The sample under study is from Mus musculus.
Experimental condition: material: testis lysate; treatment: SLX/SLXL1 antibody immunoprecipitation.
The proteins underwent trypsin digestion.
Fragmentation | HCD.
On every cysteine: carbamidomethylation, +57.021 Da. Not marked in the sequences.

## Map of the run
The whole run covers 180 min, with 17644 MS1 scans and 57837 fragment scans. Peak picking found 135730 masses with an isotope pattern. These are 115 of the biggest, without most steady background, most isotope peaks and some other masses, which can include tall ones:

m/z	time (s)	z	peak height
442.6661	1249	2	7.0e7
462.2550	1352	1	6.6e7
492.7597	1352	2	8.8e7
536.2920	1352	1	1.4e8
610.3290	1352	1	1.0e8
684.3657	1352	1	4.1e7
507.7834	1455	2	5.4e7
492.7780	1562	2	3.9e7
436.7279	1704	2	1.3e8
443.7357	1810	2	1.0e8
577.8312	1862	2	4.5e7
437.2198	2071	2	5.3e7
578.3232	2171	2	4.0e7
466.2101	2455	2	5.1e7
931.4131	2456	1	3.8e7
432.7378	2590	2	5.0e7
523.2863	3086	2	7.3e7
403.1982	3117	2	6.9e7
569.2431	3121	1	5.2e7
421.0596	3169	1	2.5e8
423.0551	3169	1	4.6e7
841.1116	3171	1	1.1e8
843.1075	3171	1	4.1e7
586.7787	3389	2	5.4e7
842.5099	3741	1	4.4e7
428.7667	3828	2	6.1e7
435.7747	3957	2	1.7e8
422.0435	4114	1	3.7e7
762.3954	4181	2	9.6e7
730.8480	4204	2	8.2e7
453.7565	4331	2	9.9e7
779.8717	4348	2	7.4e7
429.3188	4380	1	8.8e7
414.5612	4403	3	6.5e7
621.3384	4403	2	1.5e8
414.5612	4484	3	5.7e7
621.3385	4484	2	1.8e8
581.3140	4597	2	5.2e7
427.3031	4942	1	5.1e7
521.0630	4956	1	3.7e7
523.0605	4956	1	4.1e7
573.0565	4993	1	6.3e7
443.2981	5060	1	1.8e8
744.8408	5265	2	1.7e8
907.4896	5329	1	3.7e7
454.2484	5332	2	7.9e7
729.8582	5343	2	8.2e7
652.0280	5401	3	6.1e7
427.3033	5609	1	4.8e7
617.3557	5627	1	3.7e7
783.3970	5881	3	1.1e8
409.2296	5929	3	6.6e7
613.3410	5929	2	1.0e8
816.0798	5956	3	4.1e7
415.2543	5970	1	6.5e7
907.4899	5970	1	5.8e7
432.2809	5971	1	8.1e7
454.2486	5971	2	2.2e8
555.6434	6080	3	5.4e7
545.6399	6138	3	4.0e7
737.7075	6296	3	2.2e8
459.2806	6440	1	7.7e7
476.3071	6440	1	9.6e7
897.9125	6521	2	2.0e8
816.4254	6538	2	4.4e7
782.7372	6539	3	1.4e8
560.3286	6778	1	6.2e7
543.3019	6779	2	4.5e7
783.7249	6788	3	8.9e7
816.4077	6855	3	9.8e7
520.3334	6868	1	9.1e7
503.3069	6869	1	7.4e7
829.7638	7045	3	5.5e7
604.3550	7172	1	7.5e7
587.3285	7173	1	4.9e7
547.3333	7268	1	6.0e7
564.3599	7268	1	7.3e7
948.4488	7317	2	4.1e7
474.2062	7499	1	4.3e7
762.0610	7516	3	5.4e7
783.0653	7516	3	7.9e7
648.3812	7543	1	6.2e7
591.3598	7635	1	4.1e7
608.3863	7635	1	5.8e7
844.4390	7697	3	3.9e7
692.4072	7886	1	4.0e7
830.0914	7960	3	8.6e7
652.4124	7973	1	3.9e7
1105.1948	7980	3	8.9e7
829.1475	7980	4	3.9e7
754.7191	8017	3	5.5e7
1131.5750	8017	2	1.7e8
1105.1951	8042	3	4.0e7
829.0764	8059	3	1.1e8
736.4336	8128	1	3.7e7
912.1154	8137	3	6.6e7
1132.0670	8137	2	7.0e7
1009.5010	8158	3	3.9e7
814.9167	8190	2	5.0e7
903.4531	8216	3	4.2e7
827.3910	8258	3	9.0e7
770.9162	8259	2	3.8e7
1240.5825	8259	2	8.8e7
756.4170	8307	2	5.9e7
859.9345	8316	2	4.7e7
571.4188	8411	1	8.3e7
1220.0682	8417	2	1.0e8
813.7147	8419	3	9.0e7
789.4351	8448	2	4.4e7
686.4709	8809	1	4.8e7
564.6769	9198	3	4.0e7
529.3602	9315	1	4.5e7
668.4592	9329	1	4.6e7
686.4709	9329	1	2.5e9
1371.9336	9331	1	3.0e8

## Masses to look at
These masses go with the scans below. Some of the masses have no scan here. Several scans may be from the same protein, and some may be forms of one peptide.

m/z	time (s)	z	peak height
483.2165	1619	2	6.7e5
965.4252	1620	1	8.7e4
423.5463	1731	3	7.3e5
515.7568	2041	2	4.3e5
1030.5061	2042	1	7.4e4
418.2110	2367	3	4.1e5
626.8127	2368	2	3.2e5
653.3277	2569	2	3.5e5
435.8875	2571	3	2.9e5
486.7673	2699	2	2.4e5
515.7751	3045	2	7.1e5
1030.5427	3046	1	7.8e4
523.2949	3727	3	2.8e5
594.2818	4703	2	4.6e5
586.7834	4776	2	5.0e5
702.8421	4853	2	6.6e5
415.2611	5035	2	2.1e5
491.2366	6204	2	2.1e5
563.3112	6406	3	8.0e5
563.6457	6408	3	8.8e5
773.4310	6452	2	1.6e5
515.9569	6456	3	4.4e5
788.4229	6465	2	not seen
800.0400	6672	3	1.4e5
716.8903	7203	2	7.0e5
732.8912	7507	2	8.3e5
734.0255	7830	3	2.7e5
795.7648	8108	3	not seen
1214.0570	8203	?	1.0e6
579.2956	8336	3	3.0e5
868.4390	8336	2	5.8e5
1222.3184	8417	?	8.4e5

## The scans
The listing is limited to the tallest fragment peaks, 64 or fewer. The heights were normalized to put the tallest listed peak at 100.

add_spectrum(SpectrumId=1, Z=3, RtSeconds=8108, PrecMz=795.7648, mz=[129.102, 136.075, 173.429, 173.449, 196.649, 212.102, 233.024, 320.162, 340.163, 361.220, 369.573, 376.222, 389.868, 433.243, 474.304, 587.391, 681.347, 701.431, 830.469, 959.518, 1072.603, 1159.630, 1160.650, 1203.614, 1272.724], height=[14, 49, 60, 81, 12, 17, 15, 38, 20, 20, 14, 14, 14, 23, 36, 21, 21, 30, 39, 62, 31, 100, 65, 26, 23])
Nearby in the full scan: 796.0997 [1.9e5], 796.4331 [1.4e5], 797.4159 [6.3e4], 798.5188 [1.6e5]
Ions assigned:
m/z 361.220: y3
m/z 474.304: y4
m/z 587.391: y5
m/z 701.431: y6
m/z 830.469: y7
m/z 959.518: y8
m/z 1072.603: y9
m/z 1159.630: y10
m/z 1272.724: y11
m/z 320.162: b3
m/z 433.243: b4
m/z 129.102: a2
m/z 212.102: int NP
m/z 340.163: int PNQ
m/z 376.222: int VYL
m/z 136.075: Y immonium
Match: GVYLINNPNQISLEENILVSR
Estimated confidence: 99%

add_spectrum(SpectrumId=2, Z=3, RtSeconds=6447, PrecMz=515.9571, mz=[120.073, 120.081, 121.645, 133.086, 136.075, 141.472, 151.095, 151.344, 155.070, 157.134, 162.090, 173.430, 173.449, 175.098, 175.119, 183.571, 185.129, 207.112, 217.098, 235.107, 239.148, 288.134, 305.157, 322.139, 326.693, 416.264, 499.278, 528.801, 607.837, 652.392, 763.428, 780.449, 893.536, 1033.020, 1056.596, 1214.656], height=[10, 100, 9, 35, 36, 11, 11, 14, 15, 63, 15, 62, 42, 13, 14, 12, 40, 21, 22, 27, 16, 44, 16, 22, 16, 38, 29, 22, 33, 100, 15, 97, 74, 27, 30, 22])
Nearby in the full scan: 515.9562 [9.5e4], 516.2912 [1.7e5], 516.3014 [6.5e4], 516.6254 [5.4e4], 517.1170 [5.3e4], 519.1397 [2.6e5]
Ions assigned:
m/z 175.119: y1
m/z 416.264: y3
m/z 652.392: y5
m/z 780.449: y6
m/z 893.536: y7
m/z 1056.596: y8
m/z 528.801: y8++
m/z 1214.656: y10
m/z 607.837: y10++
m/z 185.129: b2
m/z 763.428: y6-NH3
m/z 157.134: a2
m/z 207.112: int FS-CO
m/z 217.098: int FS-H2O
m/z 235.107: int FS
m/z 322.139: int SAY
m/z 120.081: F immonium
m/z 136.075: Y immonium
Match: LAFSAYLQHVQIR
Estimated confidence: 99%

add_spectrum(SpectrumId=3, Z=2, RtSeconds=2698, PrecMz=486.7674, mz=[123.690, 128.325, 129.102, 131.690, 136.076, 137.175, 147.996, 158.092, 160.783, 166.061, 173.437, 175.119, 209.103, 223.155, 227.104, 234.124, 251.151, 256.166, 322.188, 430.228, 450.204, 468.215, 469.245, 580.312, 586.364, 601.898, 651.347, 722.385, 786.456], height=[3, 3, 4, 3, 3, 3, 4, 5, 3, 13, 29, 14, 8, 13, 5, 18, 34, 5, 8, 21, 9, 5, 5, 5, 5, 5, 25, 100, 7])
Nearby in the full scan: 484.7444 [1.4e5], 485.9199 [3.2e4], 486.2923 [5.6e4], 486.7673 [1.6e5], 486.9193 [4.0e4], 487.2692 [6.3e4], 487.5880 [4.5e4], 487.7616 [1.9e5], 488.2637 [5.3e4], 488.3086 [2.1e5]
Ions assigned:
m/z 175.119: y1
m/z 580.312: y4
m/z 651.347: y5
m/z 722.385: y6
m/z 430.228: y7++
m/z 251.151: b2
m/z 322.188: b3
m/z 158.092: y1-NH3
m/z 450.204: y3-NH3
m/z 223.155: a2
m/z 209.103: int HA
m/z 256.166: int AAL
m/z 136.076: Y immonium
Match: LHAALYER
Estimated confidence: 99%

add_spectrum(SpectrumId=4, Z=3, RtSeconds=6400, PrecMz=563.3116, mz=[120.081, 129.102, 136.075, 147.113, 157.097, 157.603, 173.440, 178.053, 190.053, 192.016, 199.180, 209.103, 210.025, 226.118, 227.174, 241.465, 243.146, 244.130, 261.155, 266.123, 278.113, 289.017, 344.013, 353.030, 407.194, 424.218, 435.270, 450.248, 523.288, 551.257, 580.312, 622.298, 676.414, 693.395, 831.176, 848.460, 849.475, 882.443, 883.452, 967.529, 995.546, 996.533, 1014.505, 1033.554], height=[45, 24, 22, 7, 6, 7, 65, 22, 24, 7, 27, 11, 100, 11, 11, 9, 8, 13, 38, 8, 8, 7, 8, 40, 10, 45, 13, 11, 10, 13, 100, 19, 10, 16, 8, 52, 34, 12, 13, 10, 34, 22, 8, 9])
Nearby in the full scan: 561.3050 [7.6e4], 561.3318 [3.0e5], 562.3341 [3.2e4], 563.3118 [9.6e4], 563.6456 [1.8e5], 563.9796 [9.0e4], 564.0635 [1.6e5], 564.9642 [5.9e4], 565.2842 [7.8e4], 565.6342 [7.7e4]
Ions assigned:
m/z 147.113: y1
m/z 261.155: y2
m/z 424.218: y3
m/z 523.288: y4
m/z 580.312: y5
m/z 693.395: y6
m/z 227.174: b2
m/z 435.270: b4
m/z 676.414: b6
m/z 848.460: b8
m/z 129.102: y1-H2O
m/z 243.146: y2-H2O
m/z 244.130: y2-NH3
m/z 407.194: y3-NH3
m/z 199.180: a2
m/z 157.097: int GV
m/z 209.103: int AH
m/z 266.123: int HQ
m/z 278.113: int YN
m/z 450.248: int LAHQ
m/z 120.081: F immonium
m/z 136.075: Y immonium
Match: ILAHQLGDFIGVYNK
Estimated confidence: 99%

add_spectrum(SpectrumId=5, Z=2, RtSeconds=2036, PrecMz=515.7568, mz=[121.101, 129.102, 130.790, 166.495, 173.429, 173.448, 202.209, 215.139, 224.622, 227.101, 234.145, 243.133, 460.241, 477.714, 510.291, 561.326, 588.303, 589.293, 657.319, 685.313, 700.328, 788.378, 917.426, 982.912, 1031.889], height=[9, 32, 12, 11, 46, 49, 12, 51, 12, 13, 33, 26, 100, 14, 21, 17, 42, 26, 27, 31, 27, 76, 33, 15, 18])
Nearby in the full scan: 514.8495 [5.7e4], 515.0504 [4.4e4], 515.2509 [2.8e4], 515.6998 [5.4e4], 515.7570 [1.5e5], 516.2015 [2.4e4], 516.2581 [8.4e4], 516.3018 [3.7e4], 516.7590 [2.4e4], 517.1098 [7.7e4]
Ions assigned:
m/z 234.145: y2
m/z 460.241: y4
m/z 589.293: y5
m/z 788.378: y7
m/z 917.426: y8
m/z 243.133: b2
m/z 129.102: y1-H2O
m/z 700.328: y6-NH3
m/z 215.139: a2
m/z 227.101: int EP
Match: IEAQEPESK
Estimated confidence: 99%

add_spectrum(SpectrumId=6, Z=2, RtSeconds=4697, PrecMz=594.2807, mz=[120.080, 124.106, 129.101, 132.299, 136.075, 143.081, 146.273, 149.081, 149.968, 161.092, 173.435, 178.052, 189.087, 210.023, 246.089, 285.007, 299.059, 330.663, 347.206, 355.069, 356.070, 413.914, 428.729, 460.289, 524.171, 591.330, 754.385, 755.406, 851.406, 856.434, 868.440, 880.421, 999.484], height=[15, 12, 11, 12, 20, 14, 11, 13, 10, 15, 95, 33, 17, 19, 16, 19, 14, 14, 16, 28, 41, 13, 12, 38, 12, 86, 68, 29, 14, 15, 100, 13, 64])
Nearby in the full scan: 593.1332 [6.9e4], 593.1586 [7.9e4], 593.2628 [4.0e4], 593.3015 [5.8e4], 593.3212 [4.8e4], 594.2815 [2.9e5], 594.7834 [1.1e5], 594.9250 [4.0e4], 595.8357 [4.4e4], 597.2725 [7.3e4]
Ions assigned:
m/z 347.206: y3
m/z 460.289: y4
m/z 591.330: y5
m/z 754.385: y6
m/z 868.440: y7
m/z 999.484: y8
m/z 189.087: b2
m/z 851.406: y7-NH3
m/z 161.092: a2
m/z 246.089: int MN
m/z 136.075: Y immonium
Match: TSMNYMLATR
Estimated confidence: 99%

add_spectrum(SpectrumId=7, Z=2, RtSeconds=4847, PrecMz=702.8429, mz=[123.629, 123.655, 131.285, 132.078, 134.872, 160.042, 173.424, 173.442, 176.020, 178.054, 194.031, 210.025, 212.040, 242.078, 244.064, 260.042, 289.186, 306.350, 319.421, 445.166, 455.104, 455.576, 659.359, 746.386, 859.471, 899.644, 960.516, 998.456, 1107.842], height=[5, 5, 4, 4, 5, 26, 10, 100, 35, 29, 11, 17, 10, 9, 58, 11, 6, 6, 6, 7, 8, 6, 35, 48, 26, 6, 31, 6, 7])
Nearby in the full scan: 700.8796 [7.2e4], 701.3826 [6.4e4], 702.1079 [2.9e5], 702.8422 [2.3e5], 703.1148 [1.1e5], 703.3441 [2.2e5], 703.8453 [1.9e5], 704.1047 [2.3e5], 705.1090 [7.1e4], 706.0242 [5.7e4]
Ions assigned:
m/z 289.186: y3
m/z 659.359: y6
m/z 746.386: y7
m/z 859.471: y8
m/z 960.516: y9
m/z 445.166: b5
m/z 242.078: b3-H2O
Match: DSGGQTLSPSWAAK
Estimated confidence: 90%

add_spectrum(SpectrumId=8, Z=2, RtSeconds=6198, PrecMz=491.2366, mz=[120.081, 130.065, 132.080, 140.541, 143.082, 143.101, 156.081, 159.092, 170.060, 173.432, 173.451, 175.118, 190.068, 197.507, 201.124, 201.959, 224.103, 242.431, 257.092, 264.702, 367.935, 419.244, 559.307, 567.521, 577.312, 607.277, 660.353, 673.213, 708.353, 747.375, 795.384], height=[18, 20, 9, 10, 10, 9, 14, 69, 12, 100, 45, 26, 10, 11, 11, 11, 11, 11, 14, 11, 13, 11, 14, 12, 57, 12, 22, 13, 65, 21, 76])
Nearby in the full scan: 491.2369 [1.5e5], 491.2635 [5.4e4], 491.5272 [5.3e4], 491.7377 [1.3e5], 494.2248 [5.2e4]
Ions assigned:
m/z 175.118: y1
m/z 419.244: y3
m/z 577.312: y5
m/z 708.353: y6
m/z 795.384: y7
m/z 559.307: y5-H2O
m/z 159.092: W immonium
Match: WSMSAMLR
Estimated confidence: 99%

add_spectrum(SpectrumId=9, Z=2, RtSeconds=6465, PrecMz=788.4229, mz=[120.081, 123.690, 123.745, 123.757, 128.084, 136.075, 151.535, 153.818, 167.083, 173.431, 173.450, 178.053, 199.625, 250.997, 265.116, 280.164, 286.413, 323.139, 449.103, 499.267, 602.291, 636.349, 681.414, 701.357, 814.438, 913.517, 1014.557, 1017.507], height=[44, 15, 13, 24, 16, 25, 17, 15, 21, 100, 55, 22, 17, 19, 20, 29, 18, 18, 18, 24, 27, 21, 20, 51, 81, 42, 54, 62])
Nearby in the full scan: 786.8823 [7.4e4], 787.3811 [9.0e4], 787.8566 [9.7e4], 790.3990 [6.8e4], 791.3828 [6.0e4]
Ions assigned:
m/z 602.291: y5
m/z 701.357: y6
m/z 814.438: y7
m/z 913.517: y8
m/z 1014.557: y9
m/z 265.116: b2
m/z 499.267: y9-NH3++
m/z 136.075: Y immonium
Match: YTPSLTVIVENSPR
Estimated confidence: 90%

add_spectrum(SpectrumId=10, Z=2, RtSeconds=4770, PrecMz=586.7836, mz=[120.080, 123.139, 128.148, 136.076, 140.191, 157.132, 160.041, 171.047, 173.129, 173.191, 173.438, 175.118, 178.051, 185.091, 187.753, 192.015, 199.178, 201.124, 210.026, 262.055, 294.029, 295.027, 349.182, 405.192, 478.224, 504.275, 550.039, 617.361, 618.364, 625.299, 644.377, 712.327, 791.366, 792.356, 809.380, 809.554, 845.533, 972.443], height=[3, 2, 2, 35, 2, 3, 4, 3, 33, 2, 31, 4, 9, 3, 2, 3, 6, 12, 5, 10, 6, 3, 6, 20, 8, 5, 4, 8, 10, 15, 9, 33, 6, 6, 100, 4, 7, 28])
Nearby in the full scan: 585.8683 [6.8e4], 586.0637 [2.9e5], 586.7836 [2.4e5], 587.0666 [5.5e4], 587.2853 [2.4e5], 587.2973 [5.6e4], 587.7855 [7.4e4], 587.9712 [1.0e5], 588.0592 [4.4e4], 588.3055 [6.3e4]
Ions assigned:
m/z 175.118: y1
m/z 349.182: y3
m/z 478.224: y4
m/z 625.299: y5
m/z 712.327: y6
m/z 809.380: y7
m/z 405.192: y7++
m/z 972.443: y8
m/z 201.124: b2
m/z 791.366: y7-H2O
m/z 792.356: y7-NH3
m/z 173.129: a2
m/z 185.091: int PS
m/z 120.080: F immonium
m/z 136.076: Y immonium
Match: SIYPSFESSR
Estimated confidence: 99%

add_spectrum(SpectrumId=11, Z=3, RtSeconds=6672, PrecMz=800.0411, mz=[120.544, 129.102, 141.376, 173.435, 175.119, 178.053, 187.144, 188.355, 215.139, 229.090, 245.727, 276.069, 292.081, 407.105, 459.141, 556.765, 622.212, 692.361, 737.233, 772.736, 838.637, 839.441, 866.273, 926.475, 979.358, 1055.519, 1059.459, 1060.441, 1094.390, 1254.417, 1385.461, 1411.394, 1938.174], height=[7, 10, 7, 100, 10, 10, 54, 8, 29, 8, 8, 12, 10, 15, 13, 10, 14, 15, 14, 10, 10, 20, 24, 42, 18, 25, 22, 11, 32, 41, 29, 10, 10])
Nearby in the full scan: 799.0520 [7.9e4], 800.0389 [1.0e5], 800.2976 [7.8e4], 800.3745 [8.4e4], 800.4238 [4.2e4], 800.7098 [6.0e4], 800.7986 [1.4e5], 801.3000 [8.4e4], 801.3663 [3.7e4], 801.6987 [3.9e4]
Ions assigned:
m/z 175.119: y1
m/z 839.441: y6
m/z 926.475: y7
m/z 1055.519: y8
m/z 1059.459: b9
Match: KLEEEEEDGVNAESFQEFIR
Estimated confidence: 90%

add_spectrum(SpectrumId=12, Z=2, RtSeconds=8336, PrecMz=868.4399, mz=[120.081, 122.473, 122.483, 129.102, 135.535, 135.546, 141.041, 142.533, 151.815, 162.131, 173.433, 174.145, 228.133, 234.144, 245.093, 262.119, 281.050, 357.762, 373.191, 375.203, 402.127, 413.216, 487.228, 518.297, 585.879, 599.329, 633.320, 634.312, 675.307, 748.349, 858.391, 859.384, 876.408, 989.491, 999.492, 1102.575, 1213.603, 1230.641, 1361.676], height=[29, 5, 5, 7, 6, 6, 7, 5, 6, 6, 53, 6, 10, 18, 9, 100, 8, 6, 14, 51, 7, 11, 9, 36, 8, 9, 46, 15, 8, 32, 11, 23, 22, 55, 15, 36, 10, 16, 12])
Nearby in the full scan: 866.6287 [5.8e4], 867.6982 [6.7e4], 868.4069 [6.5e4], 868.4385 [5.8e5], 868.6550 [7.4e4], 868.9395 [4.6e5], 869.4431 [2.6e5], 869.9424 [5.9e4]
Ions assigned:
m/z 234.144: y2
m/z 518.297: y5
m/z 633.320: y6
m/z 748.349: y7
m/z 876.408: y8
m/z 989.491: y9
m/z 1102.575: y10
m/z 1230.641: y11
m/z 1361.676: y12
m/z 262.119: b2
m/z 375.203: b3
m/z 129.102: y1-H2O
m/z 858.391: y8-H2O
m/z 859.384: y8-NH3
m/z 1213.603: y11-NH3
m/z 245.093: b2-NH3
m/z 228.133: int NL
m/z 373.191: int LMQ
m/z 402.127: int DN(deam)GN
m/z 120.081: F immonium
Match: FNLMQILQDN(deam)GNLSK
Estimated confidence: 98%

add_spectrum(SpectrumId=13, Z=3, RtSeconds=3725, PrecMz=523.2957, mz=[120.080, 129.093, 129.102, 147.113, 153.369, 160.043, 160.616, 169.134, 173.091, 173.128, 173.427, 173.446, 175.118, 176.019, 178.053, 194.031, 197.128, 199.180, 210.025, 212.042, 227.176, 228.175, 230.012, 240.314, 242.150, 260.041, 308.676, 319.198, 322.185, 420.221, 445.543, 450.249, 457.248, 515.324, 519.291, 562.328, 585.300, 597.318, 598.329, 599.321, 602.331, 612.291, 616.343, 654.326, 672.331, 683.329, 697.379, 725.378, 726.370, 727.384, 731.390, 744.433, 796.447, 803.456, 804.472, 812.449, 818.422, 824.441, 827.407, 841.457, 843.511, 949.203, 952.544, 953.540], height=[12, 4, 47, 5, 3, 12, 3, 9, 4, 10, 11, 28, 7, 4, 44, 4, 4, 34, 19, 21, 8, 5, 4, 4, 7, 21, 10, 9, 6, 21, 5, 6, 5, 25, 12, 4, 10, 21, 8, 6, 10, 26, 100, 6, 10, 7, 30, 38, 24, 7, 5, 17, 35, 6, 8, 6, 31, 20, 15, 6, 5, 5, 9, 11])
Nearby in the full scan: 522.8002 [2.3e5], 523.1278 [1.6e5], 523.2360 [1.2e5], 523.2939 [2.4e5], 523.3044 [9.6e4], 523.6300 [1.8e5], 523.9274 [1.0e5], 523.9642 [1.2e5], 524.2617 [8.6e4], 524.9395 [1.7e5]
Ions assigned:
m/z 175.118: y1
m/z 420.221: y4
m/z 519.291: y5
m/z 616.343: y6
m/z 308.676: y6++
m/z 744.433: y7
m/z 843.511: y8
m/z 612.291: b5
m/z 725.378: b6
m/z 824.441: b7
m/z 952.544: b8
m/z 697.379: b13++
m/z 598.329: y6-H2O
m/z 599.321: y6-NH3
m/z 796.447: a7
m/z 953.540: b8 isotope
Match: DRGPWIVKPVASSR
Estimated confidence: 99%

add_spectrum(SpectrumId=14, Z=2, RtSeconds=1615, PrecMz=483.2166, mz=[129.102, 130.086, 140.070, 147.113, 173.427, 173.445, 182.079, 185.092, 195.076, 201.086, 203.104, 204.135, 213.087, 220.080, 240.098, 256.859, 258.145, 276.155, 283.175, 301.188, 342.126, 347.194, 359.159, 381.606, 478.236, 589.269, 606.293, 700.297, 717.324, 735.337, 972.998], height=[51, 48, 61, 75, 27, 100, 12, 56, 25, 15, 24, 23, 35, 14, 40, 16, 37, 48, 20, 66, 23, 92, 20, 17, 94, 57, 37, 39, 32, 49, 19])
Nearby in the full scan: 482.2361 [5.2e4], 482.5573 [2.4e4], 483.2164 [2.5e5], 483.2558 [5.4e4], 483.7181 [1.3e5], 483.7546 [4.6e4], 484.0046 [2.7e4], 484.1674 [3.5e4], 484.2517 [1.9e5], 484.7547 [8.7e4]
Ions assigned:
m/z 147.113: y1
m/z 276.155: y2
m/z 347.194: y3
m/z 478.236: y4
m/z 606.293: y5
m/z 735.337: y6
m/z 129.102: y1-H2O
m/z 130.086: y1-NH3
m/z 258.145: y2-H2O
m/z 589.269: y5-NH3
m/z 717.324: y6-H2O
m/z 213.087: b2-H2O
m/z 342.126: b3-H2O
m/z 203.104: a2
m/z 201.086: int AE
m/z 359.159: int TEQ
Match: ETEQMAEK
Estimated confidence: 99%

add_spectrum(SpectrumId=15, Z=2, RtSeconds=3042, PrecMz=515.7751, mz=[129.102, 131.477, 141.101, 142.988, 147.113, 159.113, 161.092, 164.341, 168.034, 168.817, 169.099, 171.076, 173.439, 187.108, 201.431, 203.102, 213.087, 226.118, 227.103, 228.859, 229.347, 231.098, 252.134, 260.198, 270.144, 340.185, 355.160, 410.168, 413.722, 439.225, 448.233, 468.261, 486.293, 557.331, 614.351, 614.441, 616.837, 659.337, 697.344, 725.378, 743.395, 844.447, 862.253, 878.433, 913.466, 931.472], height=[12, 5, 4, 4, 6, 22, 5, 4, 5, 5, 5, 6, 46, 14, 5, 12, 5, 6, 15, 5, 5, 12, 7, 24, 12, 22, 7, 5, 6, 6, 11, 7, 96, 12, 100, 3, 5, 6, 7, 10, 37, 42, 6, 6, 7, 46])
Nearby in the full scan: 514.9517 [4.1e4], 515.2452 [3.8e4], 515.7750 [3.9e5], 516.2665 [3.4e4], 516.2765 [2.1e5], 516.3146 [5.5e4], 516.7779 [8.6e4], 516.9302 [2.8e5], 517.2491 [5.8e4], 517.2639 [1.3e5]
Ions assigned:
m/z 147.113: y1
m/z 260.198: y2
m/z 486.293: y4
m/z 557.331: y5
m/z 614.351: y6
m/z 743.395: y7
m/z 844.447: y8
m/z 931.472: y9
m/z 187.108: b2
m/z 129.102: y1-H2O
m/z 725.378: y7-H2O
m/z 413.722: y8-H2O++
m/z 913.466: y9-H2O
m/z 169.099: b2-H2O
m/z 270.144: b3-H2O
m/z 159.113: a2
m/z 203.102: int TE-CO
m/z 213.087: int TE-H2O
m/z 226.118: int GAP
m/z 227.103: int PE
m/z 231.098: int TE
m/z 340.185: int PEL
m/z 355.160: int EGAP
Match: VSTEGAPELK
Estimated confidence: 99%

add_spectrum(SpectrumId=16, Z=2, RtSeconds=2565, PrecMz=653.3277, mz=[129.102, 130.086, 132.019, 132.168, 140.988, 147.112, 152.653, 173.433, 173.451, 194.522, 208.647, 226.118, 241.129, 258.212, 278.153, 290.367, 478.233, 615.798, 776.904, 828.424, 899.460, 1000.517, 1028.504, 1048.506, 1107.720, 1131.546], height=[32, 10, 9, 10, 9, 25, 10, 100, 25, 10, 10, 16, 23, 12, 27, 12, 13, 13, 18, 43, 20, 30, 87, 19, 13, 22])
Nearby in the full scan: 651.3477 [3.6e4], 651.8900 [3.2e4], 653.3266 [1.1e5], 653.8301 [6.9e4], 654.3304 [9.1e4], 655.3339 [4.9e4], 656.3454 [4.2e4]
Ions assigned:
m/z 147.112: y1
m/z 278.153: y2
m/z 478.233: y4
m/z 1048.506: y10
m/z 828.424: b8
m/z 899.460: b9
m/z 1028.504: b10
m/z 129.102: y1-H2O
m/z 130.086: y1-NH3
m/z 241.129: b2-NH3
Match: TRPLSASDAEMK
Estimated confidence: 90%

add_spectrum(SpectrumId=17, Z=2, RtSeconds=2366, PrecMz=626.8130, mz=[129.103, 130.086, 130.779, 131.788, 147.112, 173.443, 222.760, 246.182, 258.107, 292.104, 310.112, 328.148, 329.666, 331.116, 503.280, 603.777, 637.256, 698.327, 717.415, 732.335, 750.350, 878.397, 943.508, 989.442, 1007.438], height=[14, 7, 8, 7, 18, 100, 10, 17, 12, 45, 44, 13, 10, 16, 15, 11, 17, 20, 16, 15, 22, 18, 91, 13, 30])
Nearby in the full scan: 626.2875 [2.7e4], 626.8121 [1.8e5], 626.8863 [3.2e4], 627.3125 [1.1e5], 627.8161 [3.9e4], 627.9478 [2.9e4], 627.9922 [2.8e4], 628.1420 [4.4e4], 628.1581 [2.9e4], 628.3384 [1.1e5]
Ions assigned:
m/z 147.112: y1
m/z 246.182: y2
m/z 503.280: y4
m/z 717.415: y6
m/z 943.508: y8
m/z 310.112: b3
m/z 637.256: b6
m/z 878.397: b8
m/z 1007.438: b9
m/z 129.103: y1-H2O
m/z 130.086: y1-NH3
m/z 292.104: b3-H2O
m/z 732.335: b7-H2O
m/z 258.107: int QE
m/z 328.148: int PET
Match: GDHPETIQEVK
Estimated confidence: 99%

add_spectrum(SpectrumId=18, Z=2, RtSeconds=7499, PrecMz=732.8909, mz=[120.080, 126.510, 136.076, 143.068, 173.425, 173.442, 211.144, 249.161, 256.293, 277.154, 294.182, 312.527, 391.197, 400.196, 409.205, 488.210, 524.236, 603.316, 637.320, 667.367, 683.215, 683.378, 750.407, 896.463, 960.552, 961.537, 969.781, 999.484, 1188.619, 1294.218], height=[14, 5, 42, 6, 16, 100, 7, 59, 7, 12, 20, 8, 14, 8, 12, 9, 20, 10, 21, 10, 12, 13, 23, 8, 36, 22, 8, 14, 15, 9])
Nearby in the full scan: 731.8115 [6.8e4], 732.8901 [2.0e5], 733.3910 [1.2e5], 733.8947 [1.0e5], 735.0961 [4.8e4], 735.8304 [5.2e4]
Ions assigned:
m/z 294.182: y2
m/z 409.205: y3
m/z 524.236: y4
m/z 637.320: y5
m/z 750.407: y6
m/z 960.552: y8
m/z 1188.619: y10
m/z 277.154: b2
m/z 391.197: b3
m/z 488.210: b4-NH3
m/z 249.161: a2
m/z 211.144: int PL
m/z 667.367: int PLLIDD
m/z 120.080: F immonium
m/z 136.076: Y immonium
Match: YINNPLLIDDFK
Estimated confidence: 99%

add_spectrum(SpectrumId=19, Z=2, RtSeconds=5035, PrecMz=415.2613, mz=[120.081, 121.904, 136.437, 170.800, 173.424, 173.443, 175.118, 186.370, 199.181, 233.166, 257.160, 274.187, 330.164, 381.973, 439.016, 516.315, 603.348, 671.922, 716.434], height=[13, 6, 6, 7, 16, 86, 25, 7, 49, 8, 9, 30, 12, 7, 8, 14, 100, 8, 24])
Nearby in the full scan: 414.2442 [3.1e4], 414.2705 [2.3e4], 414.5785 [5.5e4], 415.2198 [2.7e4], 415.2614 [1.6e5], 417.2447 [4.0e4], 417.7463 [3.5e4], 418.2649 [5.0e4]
Ions assigned:
m/z 175.118: y1
m/z 274.187: y2
m/z 516.315: y4
m/z 603.348: y5
m/z 716.434: y6
m/z 257.160: y2-NH3
m/z 199.181: a2
m/z 330.164: int SLE
Match: LLSLEVR
Estimated confidence: 95%

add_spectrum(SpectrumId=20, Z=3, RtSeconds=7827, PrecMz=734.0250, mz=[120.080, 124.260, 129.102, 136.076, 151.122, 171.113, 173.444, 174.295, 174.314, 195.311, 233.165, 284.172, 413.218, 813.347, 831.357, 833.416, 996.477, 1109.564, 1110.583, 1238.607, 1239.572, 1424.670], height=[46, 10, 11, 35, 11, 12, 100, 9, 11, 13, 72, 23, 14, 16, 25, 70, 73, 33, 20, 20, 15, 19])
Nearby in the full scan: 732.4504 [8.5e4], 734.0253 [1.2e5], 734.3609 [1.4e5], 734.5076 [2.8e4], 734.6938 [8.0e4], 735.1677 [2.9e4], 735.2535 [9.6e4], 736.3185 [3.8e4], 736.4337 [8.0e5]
Ions assigned:
m/z 284.172: y2
m/z 413.218: y3
m/z 833.416: y7
m/z 996.477: y8
m/z 1109.564: y9
m/z 1238.607: y10
m/z 1424.670: b12
m/z 129.102: y1-H2O
m/z 233.165: a2
m/z 120.080: F immonium
m/z 136.076: Y immonium
Match: IFPTSETWEIYGSYLEHK
Estimated confidence: 90%

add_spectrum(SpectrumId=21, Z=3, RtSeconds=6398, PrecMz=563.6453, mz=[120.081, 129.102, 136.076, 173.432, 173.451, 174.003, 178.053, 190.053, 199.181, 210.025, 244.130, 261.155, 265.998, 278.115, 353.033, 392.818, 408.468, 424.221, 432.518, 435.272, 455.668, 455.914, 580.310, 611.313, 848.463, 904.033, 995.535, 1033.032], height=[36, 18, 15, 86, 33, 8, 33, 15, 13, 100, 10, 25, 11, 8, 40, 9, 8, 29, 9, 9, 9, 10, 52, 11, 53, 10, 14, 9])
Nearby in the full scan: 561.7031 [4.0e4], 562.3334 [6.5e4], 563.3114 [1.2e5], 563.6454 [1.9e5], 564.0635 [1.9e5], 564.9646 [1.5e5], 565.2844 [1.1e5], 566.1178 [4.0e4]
Ions assigned:
m/z 261.155: y2
m/z 424.221: y3
m/z 580.310: y5
m/z 435.272: b4
m/z 848.463: b8
m/z 995.535: b9
m/z 129.102: y1-H2O
m/z 244.130: y2-NH3
m/z 199.181: a2
m/z 120.081: F immonium
m/z 136.076: Y immonium
Match: ILAHQLGDFIGVYNK via the M+1 peak
Estimated confidence: 90%

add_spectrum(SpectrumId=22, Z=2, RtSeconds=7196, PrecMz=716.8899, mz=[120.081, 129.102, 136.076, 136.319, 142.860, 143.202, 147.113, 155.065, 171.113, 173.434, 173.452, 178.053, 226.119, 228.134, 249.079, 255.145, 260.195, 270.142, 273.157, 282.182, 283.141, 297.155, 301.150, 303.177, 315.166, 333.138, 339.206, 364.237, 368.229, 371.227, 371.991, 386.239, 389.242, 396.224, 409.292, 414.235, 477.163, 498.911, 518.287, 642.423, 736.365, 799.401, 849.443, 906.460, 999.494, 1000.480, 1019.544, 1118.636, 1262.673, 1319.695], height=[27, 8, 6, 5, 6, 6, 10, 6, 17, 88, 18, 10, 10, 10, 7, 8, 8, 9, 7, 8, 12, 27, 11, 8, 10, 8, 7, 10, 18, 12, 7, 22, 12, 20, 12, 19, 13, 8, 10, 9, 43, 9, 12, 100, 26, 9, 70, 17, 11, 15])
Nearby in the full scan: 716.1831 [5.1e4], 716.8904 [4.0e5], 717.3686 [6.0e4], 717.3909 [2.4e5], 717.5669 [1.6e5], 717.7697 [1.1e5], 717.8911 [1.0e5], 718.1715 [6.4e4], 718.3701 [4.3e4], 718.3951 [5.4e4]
Ions assigned:
m/z 147.113: y1
m/z 260.195: y2
m/z 389.242: y3
m/z 518.287: y4
m/z 736.365: y6
m/z 849.443: y7
m/z 906.460: y8
m/z 1019.544: y9
m/z 1262.673: y12
m/z 1319.695: y13
m/z 171.113: b2
m/z 228.134: b3
m/z 315.166: b4
m/z 414.235: b5
m/z 129.102: y1-H2O
m/z 371.227: y3-H2O
m/z 297.155: b4-H2O
m/z 396.224: b5-H2O
m/z 386.239: a5
m/z 301.150: int GGSV
m/z 477.163: int SMEE
Match: LGGSVLGLSMEEIK
Estimated confidence: 99%

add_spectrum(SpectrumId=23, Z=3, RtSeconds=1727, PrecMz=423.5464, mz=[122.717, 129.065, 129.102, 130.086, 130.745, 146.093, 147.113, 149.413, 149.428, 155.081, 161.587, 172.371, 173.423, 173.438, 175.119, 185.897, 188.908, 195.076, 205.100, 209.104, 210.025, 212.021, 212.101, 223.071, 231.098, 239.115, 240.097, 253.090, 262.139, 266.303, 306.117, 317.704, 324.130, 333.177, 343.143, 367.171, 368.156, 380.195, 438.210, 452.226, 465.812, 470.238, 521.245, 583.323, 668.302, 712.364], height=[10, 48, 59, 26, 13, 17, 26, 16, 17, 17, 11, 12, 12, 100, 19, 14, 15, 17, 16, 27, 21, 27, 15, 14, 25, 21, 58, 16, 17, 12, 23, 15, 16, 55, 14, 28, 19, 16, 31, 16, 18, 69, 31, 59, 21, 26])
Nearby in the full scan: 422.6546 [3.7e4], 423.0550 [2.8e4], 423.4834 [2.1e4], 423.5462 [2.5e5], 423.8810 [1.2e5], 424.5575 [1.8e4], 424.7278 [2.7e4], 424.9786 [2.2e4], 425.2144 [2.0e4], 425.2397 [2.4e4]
Ions assigned:
m/z 147.113: y1
m/z 262.139: y2
m/z 333.177: y3
m/z 470.238: y4
m/z 583.323: y5
m/z 712.364: y6
m/z 129.102: y1-H2O
m/z 130.086: y1-NH3
m/z 452.226: y4-H2O
m/z 239.115: b2-H2O
m/z 240.097: b2-NH3
m/z 367.171: b3-H2O
m/z 368.156: b3-NH3
m/z 438.210: b4-H2O
m/z 668.302: b6-H2O
m/z 209.104: int HA
m/z 231.098: int TE
m/z 324.130: int HAD
m/z 380.195: int EIH
Match: QQQATEIHADK
Estimated confidence: 99%

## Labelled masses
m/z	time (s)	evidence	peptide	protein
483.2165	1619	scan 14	ETEQMAEK	Ttll5
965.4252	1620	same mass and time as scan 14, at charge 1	ETEQMAEK	Ttll5
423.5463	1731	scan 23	QQQATEIHADK	Ttll5
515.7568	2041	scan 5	IEAQEPESK	Ttll5
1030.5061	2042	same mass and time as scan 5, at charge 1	IEAQEPESK	Ttll5
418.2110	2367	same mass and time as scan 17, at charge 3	GDHPETIQEVK	Ttll5
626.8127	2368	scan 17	GDHPETIQEVK	Ttll5
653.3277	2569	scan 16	TRPLSASDAEMK	Ttll5
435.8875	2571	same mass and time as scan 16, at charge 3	TRPLSASDAEMK	Ttll5
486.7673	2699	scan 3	LHAALYER	Ttll5
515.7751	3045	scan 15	VSTEGAPELK	Ttll5
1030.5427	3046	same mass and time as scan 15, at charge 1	VSTEGAPELK	Ttll5
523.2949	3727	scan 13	DRGPWIVKPVASSR	Ttll5
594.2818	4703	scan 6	TSMNYMLATR	Ttll5
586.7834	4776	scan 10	SIYPSFESSR	Ttll5
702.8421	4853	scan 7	DSGGQTLSPSWAAK	Ttll5
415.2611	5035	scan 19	LLSLEVR	Ttll5 (or a close relative)
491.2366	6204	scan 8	WSMSAMLR	Ttll5
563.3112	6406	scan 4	ILAHQLGDFIGVYNK	Ttll5
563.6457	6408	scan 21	ILAHQLGDFIGVYNK via the M+1 peak	Ttll5
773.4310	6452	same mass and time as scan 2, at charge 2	LAFSAYLQHVQIR	Ttll5
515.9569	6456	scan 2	LAFSAYLQHVQIR	Ttll5
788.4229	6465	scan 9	YTPSLTVIVENSPR	Ttll5
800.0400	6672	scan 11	KLEEEEEDGVNAESFQEFIR	Ttll5
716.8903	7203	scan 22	LGGSVLGLSMEEIK	Ttll5
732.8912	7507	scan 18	YINNPLLIDDFK	Ttll5
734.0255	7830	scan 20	IFPTSETWEIYGSYLEHK	Ttll5
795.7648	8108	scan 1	GVYLINNPNQISLEENILVSR	Ttll5
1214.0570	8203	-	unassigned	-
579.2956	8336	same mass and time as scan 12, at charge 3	FNLMQILQDN(deam)GNLSK	Ttll5
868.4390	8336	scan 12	FNLMQILQDN(deam)GNLSK	Ttll5
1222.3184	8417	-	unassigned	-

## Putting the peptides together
- Scans 1, 2, 3, 4, 5, 6, 7, 8, 9, 10, 11, 12, 13, 14, 15, 16, 17, 18, 19, 20, 21, 22 and 23: 22 peptides of Tubulin polyglutamylase TTLL5 (Ttll5, Q8CHB8). These scans cover residues 173-186, 189-221, 294-301, 410-419, 429-440, 454-467, 485-512, 531-540, 550-557, 559-565, 631-644, 663-686, 691-703, 707-720, 760-782, 787-806, 851-861 and 867-877 of its 1328 residues. 1 of the peptides could also come from a close relative.